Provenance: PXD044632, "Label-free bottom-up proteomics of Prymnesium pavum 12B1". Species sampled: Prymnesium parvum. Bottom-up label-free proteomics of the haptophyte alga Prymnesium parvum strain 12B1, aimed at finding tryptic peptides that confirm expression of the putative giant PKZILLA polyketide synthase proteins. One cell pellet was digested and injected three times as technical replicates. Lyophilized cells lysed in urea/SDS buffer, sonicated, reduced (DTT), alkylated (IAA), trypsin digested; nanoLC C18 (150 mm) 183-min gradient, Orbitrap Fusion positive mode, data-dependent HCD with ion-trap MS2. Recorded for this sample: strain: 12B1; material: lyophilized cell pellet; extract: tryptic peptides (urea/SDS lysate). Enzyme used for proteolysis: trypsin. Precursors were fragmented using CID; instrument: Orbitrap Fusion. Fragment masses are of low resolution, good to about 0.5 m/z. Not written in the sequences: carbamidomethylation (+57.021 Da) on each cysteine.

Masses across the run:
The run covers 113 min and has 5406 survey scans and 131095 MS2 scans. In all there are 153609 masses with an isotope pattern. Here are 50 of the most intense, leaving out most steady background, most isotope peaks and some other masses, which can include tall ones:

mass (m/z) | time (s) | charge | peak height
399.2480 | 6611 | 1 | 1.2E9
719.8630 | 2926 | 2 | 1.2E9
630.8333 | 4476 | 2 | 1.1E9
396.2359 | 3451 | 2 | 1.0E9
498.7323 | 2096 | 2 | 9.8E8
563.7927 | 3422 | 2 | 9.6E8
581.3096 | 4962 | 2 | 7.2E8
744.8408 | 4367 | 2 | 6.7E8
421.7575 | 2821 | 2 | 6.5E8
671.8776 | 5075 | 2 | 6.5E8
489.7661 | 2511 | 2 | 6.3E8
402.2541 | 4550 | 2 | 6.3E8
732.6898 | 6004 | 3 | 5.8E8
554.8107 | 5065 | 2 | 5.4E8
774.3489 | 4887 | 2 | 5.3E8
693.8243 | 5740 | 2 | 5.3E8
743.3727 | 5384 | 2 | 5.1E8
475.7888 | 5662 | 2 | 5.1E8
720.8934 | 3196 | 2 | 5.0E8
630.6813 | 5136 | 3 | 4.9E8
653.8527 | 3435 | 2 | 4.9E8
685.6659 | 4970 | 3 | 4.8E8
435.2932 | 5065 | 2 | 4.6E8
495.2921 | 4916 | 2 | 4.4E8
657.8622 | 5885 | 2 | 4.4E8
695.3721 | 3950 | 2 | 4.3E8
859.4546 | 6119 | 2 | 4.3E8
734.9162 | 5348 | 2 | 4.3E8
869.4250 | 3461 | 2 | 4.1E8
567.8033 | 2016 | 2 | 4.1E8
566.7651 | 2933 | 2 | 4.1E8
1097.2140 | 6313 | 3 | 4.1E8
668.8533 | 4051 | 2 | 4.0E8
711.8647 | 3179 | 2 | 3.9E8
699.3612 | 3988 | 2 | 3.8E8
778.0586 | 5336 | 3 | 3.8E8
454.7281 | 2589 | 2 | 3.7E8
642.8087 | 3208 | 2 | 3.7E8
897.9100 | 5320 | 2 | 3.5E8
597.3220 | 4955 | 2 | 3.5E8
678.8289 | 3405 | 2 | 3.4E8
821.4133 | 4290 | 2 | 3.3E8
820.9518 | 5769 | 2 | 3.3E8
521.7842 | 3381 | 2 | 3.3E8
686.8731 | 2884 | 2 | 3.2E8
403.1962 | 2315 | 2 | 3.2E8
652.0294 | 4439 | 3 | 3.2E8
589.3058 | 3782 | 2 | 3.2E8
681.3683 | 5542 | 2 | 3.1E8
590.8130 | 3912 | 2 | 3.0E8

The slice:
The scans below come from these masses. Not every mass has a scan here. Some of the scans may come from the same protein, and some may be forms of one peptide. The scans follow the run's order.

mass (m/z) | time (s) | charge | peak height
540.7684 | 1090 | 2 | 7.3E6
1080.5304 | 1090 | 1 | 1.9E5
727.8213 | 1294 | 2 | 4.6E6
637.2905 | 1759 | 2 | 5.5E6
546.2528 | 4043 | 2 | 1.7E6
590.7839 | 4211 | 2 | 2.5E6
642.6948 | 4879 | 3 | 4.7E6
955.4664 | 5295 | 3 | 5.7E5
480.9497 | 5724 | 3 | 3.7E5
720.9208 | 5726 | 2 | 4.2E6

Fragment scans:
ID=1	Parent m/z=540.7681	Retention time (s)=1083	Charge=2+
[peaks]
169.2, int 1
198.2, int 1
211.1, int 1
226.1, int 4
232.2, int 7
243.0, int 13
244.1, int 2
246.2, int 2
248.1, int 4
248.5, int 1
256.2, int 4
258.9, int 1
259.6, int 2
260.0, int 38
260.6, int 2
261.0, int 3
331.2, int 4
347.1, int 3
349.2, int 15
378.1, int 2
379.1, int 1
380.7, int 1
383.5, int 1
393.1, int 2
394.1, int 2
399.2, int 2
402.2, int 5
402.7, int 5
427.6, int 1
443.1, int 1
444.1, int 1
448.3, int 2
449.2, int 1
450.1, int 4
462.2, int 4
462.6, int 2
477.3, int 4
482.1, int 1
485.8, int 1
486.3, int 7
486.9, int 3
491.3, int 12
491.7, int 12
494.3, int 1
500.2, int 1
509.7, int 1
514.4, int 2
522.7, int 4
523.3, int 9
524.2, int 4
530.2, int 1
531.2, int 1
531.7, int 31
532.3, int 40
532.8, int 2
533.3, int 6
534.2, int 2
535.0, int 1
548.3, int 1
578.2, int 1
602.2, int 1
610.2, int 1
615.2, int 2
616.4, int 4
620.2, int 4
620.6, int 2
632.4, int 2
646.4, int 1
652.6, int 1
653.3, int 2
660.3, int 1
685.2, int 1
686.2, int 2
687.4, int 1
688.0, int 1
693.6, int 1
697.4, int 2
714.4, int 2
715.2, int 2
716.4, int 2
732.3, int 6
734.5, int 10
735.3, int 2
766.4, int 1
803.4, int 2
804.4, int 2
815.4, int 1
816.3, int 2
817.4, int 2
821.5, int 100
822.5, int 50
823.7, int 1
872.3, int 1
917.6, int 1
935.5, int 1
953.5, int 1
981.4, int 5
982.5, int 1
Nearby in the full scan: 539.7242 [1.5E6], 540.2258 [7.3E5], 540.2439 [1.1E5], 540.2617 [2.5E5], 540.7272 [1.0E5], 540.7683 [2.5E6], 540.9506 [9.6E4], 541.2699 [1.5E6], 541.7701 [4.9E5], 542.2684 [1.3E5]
Best hit: VCSNSALTTK
Estimated confidence: 99%
Protein: Fibronectin type-III domain-containing protein (AB1Y20_005162, A0AB34J5E3)
Peak labels: y(8) at 821.5 | y(8) M+1 at 822.5 | b(2) at 260.0 | parent-H2O²⁺ at 531.7 | y(3) at 349.2 | b(2)-NH3 at 243.0 | y(9)²⁺ at 491.7 | y(7) at 734.5 | a(2) at 232.2 | b(7) at 732.3 | y(9) at 981.4 | y(6) at 620.2 | y(4) at 462.2 | y(3)-H2O at 331.2 | y(2) at 248.1 | b(3) at 347.1 | y(8)-H2O at 803.4 | b(8)-NH3 at 816.3 | b(7)-NH3 at 715.2 | y(7) M+1 at 735.3 | b(8)-NH3 M+1 at 817.4 | y(9) M+1 at 982.5

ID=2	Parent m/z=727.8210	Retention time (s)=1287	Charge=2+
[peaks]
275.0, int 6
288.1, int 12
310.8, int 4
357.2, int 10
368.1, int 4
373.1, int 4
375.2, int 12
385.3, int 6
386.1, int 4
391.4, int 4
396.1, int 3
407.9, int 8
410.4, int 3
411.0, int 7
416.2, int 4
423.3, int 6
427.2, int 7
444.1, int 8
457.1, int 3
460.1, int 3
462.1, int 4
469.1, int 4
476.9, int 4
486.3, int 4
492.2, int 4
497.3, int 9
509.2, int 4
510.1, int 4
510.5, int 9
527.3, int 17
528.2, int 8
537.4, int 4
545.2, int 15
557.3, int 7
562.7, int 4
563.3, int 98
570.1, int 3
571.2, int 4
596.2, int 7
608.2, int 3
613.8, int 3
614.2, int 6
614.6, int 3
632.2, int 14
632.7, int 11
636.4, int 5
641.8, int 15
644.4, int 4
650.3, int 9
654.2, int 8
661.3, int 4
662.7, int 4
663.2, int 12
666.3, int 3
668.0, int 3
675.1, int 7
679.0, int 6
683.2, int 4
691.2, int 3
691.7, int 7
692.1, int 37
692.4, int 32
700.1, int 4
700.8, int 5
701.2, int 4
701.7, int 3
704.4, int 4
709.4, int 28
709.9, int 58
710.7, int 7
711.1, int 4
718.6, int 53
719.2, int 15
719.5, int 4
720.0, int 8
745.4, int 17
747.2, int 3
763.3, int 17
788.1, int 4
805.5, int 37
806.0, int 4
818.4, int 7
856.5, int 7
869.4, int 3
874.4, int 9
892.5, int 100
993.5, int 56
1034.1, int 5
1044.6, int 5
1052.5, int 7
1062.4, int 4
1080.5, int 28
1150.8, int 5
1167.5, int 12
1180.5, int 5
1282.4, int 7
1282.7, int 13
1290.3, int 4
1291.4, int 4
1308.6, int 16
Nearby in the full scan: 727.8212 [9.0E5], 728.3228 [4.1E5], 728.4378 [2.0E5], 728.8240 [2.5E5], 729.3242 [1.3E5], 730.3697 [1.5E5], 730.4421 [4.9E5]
Best hit: TADSSTSLECQQK
Estimated confidence: 99%
Protein: Fibronectin type-III domain-containing protein (AB1Y20_005162, A0AB34J5E3)
Peak labels: y(7) at 892.5 | y(4) or b(6) at 563.3 | y(8) at 993.5 | parent-H2O²⁺ at 718.6 | y(6) at 805.5 | y(5) at 692.4 | y(9) at 1080.5 | b(8) at 763.3 | b(8)-H2O at 745.4 | b(12) at 1308.6 | b(6)-H2O or y(4)-H2O at 545.2 | y(11)²⁺ at 641.8 | b(7)-H2O at 632.2 | y(11) at 1282.7 | b(3) at 288.1 | b(4) at 375.2 | y(10) at 1167.5 | b(4)-H2O at 357.2 | y(8)²⁺ at 497.3 | b(7) at 650.3 | b(9)-H2O at 874.4 | b(10) at 1052.5 | y(3)-H2O at 385.3 | b(11) at 1180.5 | y(9)-H2O at 1062.4

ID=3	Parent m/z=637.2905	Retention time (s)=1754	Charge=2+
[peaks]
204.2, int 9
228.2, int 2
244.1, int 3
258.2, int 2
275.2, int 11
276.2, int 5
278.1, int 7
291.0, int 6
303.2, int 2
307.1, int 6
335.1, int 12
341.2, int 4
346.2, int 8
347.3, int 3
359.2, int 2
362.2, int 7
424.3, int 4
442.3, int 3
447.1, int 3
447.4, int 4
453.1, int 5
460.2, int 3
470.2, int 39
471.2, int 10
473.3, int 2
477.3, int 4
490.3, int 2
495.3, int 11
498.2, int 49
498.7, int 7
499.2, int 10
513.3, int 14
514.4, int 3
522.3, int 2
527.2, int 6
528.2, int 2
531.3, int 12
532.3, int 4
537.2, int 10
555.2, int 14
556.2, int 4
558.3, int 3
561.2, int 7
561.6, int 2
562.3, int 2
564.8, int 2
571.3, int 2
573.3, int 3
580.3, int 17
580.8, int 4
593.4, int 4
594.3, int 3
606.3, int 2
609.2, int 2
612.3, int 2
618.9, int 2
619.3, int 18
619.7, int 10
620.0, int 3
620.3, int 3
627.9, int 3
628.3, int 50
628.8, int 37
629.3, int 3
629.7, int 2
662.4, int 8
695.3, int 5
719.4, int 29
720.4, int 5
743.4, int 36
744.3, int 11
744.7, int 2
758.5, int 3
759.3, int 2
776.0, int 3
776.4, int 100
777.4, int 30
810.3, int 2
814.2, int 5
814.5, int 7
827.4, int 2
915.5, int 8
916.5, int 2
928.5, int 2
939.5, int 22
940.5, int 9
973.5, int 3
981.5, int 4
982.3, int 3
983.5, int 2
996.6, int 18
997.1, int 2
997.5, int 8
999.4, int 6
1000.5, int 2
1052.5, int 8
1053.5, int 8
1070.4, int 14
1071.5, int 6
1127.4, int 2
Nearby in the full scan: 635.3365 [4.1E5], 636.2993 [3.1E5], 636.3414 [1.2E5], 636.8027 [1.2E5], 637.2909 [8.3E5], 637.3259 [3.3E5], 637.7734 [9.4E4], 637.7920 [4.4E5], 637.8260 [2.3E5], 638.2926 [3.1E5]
Best hit: GGYGYGGTNTAAGK
Estimated confidence: 99%
Protein: Fibronectin type-III domain-containing protein (AB1Y20_005162, A0AB34J5E3)
Peak labels: y(9) at 776.4 | parent-H2O²⁺ at 628.3 | b(5) at 498.2 | y(10)²⁺ or a(5) at 470.2 | y(9) M+1 at 777.4 | y(8) at 719.4 | y(10) at 939.5 | y(11) at 996.6 | y(12)²⁺ at 580.3 | b(6) at 555.2 | b(12) at 1070.4 | b(4) at 335.1 | y(3) at 275.2 | b(6)-H2O at 537.2 | y(2) at 204.2 | y(10) M+1 at 940.5 | y(4) at 346.2 | y(7) at 662.4 | y(6) at 561.2 | b(3) at 278.1 | b(11) at 999.4 | a(4) at 307.1 | b(12) M+1 at 1071.5 | a(6) at 527.2 | y(8) M+1 at 720.4 | b(8)-H2O at 695.3 | b(6) M+1 at 556.2 | y(9)-H2O at 758.5 | b(7) at 612.3 | b(11) M+1 at 1000.5 | b(9) at 827.4 | b(9)-NH3 at 810.3 | y(3)-NH3 at 258.2 | b(13) at 1127.4

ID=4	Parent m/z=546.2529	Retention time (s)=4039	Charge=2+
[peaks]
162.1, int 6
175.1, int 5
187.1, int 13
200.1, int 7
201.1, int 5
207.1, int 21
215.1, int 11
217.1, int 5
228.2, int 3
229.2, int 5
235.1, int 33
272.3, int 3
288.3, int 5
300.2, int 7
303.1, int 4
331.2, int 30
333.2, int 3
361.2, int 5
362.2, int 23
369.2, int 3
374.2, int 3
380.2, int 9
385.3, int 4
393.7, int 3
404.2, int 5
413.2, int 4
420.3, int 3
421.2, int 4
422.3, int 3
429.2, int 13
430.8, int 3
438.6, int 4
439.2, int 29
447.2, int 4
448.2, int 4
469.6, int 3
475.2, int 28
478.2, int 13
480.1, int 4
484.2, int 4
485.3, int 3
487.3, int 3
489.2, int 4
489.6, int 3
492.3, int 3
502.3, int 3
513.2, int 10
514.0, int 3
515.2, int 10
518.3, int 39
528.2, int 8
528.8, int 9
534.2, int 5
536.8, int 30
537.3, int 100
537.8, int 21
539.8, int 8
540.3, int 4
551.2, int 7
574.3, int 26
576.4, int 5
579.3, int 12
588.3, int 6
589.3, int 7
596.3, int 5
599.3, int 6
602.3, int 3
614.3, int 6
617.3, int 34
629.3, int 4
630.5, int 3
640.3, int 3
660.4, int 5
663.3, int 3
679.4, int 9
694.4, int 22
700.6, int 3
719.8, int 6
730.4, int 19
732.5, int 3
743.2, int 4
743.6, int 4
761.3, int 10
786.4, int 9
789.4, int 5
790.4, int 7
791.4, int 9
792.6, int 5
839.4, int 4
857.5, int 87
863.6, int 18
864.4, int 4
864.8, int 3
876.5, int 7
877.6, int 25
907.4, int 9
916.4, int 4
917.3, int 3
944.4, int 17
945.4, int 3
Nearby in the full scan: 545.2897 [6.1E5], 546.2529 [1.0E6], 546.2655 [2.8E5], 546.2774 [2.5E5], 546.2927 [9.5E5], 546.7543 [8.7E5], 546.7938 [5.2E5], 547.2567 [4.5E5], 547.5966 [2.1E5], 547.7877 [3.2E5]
Best hit: FSYDTFPSK
Estimated confidence: 99%
Protein: Distal membrane arm assembly complex 2-like protein (AB1Y20_011925, A0AB34IN16)
Peak labels: parent-H2O²⁺ at 537.3 | y(7) at 857.5 | b(2) at 235.1 | y(3) at 331.2 | y(6) at 694.4 | a(2) at 207.1 | y(8) at 944.4 | y(4) at 478.2 | y(7)²⁺ at 429.2 | y(5) at 579.3 | b(4) at 513.2 | b(6) at 761.3 | b(3)-H2O at 380.2 | b(5) at 614.3 | b(5)-H2O at 596.3 | y(7)-H2O at 839.4 | b(4) M+1 at 514.0

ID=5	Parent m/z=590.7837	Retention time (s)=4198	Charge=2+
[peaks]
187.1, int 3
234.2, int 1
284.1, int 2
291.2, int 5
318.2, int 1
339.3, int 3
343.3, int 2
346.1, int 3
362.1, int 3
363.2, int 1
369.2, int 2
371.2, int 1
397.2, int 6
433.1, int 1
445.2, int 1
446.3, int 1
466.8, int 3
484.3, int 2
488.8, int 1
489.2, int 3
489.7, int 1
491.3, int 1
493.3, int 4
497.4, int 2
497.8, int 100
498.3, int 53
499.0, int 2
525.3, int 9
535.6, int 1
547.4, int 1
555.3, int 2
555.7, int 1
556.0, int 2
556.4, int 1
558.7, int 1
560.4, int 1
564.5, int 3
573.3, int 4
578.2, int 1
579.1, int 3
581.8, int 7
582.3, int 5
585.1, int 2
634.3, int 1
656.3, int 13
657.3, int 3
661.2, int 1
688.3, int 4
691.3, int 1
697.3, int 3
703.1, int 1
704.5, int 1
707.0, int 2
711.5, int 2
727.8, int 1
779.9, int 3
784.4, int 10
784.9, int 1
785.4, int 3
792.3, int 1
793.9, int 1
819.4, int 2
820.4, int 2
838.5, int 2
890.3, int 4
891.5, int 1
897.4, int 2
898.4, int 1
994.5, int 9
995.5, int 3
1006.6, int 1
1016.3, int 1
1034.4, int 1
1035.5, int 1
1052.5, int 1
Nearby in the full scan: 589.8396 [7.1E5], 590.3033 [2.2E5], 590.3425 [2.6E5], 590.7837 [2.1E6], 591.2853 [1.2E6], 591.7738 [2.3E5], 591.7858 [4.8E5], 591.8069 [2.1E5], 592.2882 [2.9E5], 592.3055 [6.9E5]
Best hit: ADPLQYMAGSK
Estimated confidence: 99%
Protein: Fibronectin type-III domain-containing protein (AB1Y20_005162, A0AB34J5E3)
Peak labels: y(9)²⁺ at 497.8 | y(6) at 656.3 | y(7) at 784.4 | b(5) at 525.3 | y(9) at 994.5 | parent-H2O²⁺ at 581.8 | b(4) at 397.2 | y(3) at 291.2 | y(5) at 493.3 | b(8) at 890.3 | b(6) at 688.3 | y(4) at 362.1 | y(9) M+1 at 995.5 | y(6) M+1 at 657.3 | b(2) at 187.1 | a(4) at 369.2 | b(7) at 819.4 | b(3) at 284.1 | b(8) M+1 at 891.5 | y(4) M+1 at 363.2

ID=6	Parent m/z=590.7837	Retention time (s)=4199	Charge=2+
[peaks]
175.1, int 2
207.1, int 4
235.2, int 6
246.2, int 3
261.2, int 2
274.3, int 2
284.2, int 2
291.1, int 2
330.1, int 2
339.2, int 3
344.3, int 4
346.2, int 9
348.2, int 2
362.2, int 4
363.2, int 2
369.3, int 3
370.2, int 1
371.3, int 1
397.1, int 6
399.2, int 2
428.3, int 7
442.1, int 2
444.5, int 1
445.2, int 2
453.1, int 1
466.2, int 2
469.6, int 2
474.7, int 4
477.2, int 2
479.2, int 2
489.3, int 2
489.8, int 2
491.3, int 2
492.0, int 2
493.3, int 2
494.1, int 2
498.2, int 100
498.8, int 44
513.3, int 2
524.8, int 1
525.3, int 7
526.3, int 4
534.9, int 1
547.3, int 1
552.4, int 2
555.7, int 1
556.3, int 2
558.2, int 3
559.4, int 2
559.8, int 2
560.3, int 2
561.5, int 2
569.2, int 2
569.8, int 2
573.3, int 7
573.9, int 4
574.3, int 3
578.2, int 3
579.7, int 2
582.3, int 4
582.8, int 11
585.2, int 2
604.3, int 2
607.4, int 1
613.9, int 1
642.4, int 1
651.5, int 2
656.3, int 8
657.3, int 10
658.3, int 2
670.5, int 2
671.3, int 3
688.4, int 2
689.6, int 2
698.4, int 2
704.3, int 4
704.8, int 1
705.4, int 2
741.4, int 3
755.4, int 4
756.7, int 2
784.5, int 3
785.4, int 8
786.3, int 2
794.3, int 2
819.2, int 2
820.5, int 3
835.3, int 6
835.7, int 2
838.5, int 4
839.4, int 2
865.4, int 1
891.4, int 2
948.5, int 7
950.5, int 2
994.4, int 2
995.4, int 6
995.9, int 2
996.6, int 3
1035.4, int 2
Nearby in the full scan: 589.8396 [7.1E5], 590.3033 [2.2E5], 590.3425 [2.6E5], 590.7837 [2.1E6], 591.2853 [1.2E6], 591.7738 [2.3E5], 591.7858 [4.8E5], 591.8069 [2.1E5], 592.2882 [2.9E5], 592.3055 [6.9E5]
Same precursor as scan 5 and at about the same time. Shared peaks include that scan's b(5), b(6), y(3), y(4), y(5), y(6), y(7) and y(9)²⁺.
Best hit: ADPLQYMAGSK
Estimated confidence: 99%
Protein: Fibronectin type-III domain-containing protein (AB1Y20_005162, A0AB34J5E3)
Peak labels: y(9)²⁺ at 498.2 | y(6) at 656.3 | b(5) at 525.3 | b(4) at 397.1 | y(4) at 362.2 | y(4)-H2O at 344.3 | b(6)-NH3 at 671.3 | y(7) at 784.5 | a(4) at 369.3 | y(5) at 493.3 | y(3) at 291.1 | b(6) at 688.4

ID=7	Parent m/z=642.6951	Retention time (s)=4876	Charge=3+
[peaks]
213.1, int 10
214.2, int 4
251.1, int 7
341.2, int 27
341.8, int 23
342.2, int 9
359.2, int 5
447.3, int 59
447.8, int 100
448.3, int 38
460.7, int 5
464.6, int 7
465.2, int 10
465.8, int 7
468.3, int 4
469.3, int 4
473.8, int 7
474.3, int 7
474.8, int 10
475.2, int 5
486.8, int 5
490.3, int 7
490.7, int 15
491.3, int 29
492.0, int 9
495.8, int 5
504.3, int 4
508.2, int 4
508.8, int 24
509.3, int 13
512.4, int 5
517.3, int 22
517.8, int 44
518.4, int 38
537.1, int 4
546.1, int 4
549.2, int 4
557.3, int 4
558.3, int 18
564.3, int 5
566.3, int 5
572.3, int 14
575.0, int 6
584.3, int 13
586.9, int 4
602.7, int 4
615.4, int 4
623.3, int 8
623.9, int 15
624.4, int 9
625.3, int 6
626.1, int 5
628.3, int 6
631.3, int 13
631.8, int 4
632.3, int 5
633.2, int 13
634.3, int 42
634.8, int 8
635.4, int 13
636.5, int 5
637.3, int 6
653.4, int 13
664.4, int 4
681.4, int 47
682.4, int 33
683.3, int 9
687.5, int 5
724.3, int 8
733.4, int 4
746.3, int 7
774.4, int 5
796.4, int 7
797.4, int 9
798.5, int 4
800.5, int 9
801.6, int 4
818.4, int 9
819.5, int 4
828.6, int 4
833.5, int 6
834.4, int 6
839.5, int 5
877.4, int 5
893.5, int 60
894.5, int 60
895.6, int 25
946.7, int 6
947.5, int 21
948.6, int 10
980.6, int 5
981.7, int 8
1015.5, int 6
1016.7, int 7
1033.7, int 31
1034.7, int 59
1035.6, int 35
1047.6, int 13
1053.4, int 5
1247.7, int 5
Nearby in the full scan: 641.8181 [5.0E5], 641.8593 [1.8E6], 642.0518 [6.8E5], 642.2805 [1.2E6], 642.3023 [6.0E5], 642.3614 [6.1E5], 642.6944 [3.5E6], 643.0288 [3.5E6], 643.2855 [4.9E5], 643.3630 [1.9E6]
Best hit: LHVLTAPTLSPDPPVNVR
Estimated confidence: 99%
Protein: Fibronectin type-III domain-containing protein (AB1Y20_005162, A0AB34J5E3)
Peak labels: y(8) at 893.5 | y(8)²⁺ at 447.3 | y(6) at 681.4 | b(10) at 1033.7 | y(6)²⁺ at 341.2 | b(10)²⁺ at 517.3 | y(9)²⁺ at 490.7 | y(5) at 584.3 | b(16)-NH3²⁺ or b(16)-H2O²⁺ at 818.4 | b(12)²⁺ at 623.3 | y(7) at 796.4 | b(9)²⁺ at 473.8 | b(2) at 251.1 | b(8) at 833.5 | b(9) at 946.7 | y(9) at 980.6 | b(5) at 564.3 | y(6)-NH3 at 664.4

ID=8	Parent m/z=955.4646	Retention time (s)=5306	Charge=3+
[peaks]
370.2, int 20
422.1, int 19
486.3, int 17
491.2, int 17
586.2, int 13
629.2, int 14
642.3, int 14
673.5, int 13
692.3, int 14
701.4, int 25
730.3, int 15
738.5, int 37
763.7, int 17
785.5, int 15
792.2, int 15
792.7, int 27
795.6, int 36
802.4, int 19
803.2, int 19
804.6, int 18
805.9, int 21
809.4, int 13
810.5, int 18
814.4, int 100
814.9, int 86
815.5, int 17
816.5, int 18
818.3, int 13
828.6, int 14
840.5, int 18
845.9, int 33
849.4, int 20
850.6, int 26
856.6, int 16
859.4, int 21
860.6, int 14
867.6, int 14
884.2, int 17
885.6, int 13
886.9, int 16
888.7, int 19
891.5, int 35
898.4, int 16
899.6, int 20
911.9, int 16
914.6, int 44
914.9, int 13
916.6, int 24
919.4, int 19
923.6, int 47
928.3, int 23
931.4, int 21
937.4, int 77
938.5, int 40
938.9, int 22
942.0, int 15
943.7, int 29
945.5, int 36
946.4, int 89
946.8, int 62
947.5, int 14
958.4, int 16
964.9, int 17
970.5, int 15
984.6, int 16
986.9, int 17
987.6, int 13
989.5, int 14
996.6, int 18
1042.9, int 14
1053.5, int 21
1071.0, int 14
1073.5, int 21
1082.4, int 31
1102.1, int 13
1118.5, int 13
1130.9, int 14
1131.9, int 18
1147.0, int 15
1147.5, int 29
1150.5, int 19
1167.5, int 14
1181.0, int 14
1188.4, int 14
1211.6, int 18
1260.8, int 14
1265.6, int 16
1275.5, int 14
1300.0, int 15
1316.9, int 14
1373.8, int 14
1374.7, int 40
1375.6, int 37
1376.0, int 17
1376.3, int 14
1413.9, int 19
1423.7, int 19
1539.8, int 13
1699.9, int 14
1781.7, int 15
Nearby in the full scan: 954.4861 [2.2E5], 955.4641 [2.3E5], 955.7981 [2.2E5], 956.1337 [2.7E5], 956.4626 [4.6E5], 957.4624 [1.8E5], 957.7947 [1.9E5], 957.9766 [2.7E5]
Best hit: EALEEEPVLHLSDRDVTDDDAVALGR
Estimated confidence: 99%
Protein: Distal membrane arm assembly complex 2-like protein (AB1Y20_011925, A0AB34IN16)
Peak labels: b(19)²⁺ or y(20)²⁺ at 1082.4 | b(10) at 1147.5 | y(7) or b(6) at 701.4 | y(17)²⁺ at 928.3 | y(9) at 931.4 | y(16)²⁺ at 859.4 | y(8) at 816.5 | y(22)²⁺ at 1211.6 | y(18)²⁺ at 984.6 | y(21)²⁺ at 1147.0 | b(23)²⁺ or b(11) at 1260.8 | b(15)²⁺ at 867.6 | y(6) at 586.2

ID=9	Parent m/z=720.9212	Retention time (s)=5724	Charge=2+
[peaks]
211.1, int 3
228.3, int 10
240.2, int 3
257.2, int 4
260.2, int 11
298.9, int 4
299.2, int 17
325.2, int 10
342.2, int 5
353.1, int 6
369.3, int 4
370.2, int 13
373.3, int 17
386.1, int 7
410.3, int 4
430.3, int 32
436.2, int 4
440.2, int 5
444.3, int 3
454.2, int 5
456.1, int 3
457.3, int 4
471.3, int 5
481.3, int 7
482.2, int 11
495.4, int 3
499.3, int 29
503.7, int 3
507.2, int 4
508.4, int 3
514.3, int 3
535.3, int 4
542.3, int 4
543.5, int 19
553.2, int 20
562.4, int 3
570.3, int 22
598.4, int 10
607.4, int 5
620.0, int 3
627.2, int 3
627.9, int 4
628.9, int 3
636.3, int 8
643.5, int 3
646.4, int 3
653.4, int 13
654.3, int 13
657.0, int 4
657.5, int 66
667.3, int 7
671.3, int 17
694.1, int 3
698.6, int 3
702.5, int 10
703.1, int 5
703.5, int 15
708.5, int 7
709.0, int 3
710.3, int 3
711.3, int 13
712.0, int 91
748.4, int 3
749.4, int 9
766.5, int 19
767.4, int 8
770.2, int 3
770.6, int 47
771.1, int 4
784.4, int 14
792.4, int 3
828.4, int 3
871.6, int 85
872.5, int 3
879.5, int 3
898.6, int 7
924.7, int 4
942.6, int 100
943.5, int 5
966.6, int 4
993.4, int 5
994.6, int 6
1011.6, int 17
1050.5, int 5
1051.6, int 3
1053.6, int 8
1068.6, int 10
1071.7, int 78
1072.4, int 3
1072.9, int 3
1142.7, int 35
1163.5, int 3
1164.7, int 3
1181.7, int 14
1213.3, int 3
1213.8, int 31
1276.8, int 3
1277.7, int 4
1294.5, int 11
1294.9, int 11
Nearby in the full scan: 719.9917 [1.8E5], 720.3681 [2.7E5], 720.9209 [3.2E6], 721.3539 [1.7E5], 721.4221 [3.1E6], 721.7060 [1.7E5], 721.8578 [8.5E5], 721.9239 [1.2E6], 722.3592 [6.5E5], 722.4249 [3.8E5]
Best hit: LNAAEATINLGLIK
Estimated confidence: 99%
Protein: Fibronectin type-III domain-containing protein (AB1Y20_005162, A0AB34J5E3)
Peak labels: y(9) at 942.6 | parent-H2O²⁺ at 712.0 | y(8) at 871.6 | y(10) at 1071.7 | y(6) at 657.5 | y(7) at 770.6 | y(11) at 1142.7 | y(4) at 430.3 | y(12) at 1213.8 | b(5) at 499.3 | b(6) at 570.3 | b(6)-NH3 at 553.2 | y(5) at 543.5 | b(8)-H2O at 766.5 | b(7) at 671.3 | y(3) at 373.3 | b(3) at 299.2 | b(10) at 1011.6 | b(12) at 1181.7 | b(8) at 784.4 | b(7)-NH3 at 654.3 | b(4) at 370.2 | b(7)-H2O at 653.4 | b(5)-NH3 at 482.2 | b(13) at 1294.9 | y(2) at 260.2 | b(2) at 228.3 | y(12)-H2O²⁺ at 598.4 | b(11) at 1068.6 | y(10)-H2O at 1053.6 | b(9) at 898.6 | b(5)-H2O at 481.3 | b(4)-NH3 at 353.1 | b(10)-NH3 at 994.6 | b(11)-H2O at 1050.5 | y(9) M+1 at 943.5 | a(5) at 471.3 | a(4) at 342.2 | a(6) at 542.3 | y(9)-H2O at 924.7 | b(13)-NH3 at 1277.7 | b(2)-NH3 at 211.1 | y(8) M+1 at 872.5 | b(13)-H2O at 1276.8

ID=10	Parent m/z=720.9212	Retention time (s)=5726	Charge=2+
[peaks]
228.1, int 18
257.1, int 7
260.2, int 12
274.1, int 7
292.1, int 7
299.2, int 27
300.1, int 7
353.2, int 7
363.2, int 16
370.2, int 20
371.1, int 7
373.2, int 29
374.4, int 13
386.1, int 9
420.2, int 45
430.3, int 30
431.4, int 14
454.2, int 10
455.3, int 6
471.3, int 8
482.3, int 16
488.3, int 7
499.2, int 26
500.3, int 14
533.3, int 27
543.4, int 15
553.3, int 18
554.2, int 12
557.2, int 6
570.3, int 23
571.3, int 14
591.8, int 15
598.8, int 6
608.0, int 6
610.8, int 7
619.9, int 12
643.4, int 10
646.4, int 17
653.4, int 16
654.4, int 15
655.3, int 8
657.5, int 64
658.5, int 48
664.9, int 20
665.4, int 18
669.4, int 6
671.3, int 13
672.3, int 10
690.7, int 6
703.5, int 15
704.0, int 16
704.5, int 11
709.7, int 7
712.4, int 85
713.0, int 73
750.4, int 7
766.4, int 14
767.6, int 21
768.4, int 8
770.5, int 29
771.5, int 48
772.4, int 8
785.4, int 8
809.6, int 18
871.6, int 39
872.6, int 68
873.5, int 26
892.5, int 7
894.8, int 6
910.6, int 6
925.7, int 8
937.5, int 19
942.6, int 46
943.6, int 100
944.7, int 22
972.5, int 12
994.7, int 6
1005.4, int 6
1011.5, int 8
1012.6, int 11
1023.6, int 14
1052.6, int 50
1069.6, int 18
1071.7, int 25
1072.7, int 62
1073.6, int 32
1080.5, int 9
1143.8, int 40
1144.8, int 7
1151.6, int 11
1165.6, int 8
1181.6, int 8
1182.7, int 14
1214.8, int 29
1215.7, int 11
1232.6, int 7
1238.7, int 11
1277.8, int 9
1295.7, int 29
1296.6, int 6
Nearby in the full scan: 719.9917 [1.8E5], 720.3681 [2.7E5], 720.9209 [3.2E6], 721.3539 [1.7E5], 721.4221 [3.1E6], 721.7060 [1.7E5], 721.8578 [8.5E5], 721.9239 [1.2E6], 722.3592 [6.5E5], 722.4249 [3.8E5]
Same precursor as scan 9 and at about the same time. Recurring here: scan 9's y(3), y(4), y(5), y(6), y(7), y(8), y(9) and y(10).
Best hit: LNAAEATINLGLIK
Estimated confidence: 99%
Protein: Fibronectin type-III domain-containing protein (AB1Y20_005162, A0AB34J5E3)
Peak labels: parent-H2O²⁺ at 712.4 | y(6) at 657.5 | y(9) at 942.6 | y(8) at 871.6 | y(4) at 430.3 | y(7) at 770.5 | y(3) at 373.2 | b(3) at 299.2 | b(5) at 499.2 | y(10) at 1071.7 | b(6) at 570.3 | b(4) at 370.2 | b(2) at 228.1 | b(6)-NH3 at 553.3 | b(5)-NH3 at 482.3 | b(7)-H2O at 653.4 | y(5) at 543.4 | b(8)-H2O at 766.4 | b(7) at 671.3 | y(2) at 260.2 | a(7) at 643.4 | b(13)-NH3 at 1277.8 | b(10) at 1011.5 | b(12) at 1181.6 | a(5) at 471.3 | b(4)-NH3 at 353.2

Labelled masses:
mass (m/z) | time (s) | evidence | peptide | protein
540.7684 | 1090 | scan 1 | VCSNSALTTK | Fibronectin type-III domain-containing protein (A0AB34J5E3)
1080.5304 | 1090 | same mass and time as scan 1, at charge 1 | VCSNSALTTK | Fibronectin type-III domain-containing protein (A0AB34J5E3)
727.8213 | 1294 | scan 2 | TADSSTSLECQQK | Fibronectin type-III domain-containing protein (A0AB34J5E3)
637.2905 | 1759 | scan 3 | GGYGYGGTNTAAGK | Fibronectin type-III domain-containing protein (A0AB34J5E3)
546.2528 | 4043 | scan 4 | FSYDTFPSK | Distal membrane arm assembly complex 2-like protein (A0AB34IN16)
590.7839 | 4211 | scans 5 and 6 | ADPLQYMAGSK | Fibronectin type-III domain-containing protein (A0AB34J5E3)
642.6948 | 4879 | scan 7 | LHVLTAPTLSPDPPVNVR | Fibronectin type-III domain-containing protein (A0AB34J5E3)
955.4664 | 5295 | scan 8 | EALEEEPVLHLSDRDVTDDDAVALGR | Distal membrane arm assembly complex 2-like protein (A0AB34IN16)
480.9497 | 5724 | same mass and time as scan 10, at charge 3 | LNAAEATINLGLIK | Fibronectin type-III domain-containing protein (A0AB34J5E3)
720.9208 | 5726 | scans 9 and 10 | LNAAEATINLGLIK | Fibronectin type-III domain-containing protein (A0AB34J5E3)

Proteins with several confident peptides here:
- Scans 1, 2, 3, 5, 6, 7, 9 and 10: 6 peptides of Fibronectin type-III domain-containing protein (AB1Y20_005162, A0AB34J5E3). These scans cover residues 57-81, 331-340, 564-577, 602-619 and 726-738 of its 793 residues.
- Scans 4 and 8: 2 peptides of Distal membrane arm assembly complex 2-like protein (AB1Y20_011925, A0AB34IN16). These scans cover residues 19-27 and 41-66 of its 267 residues.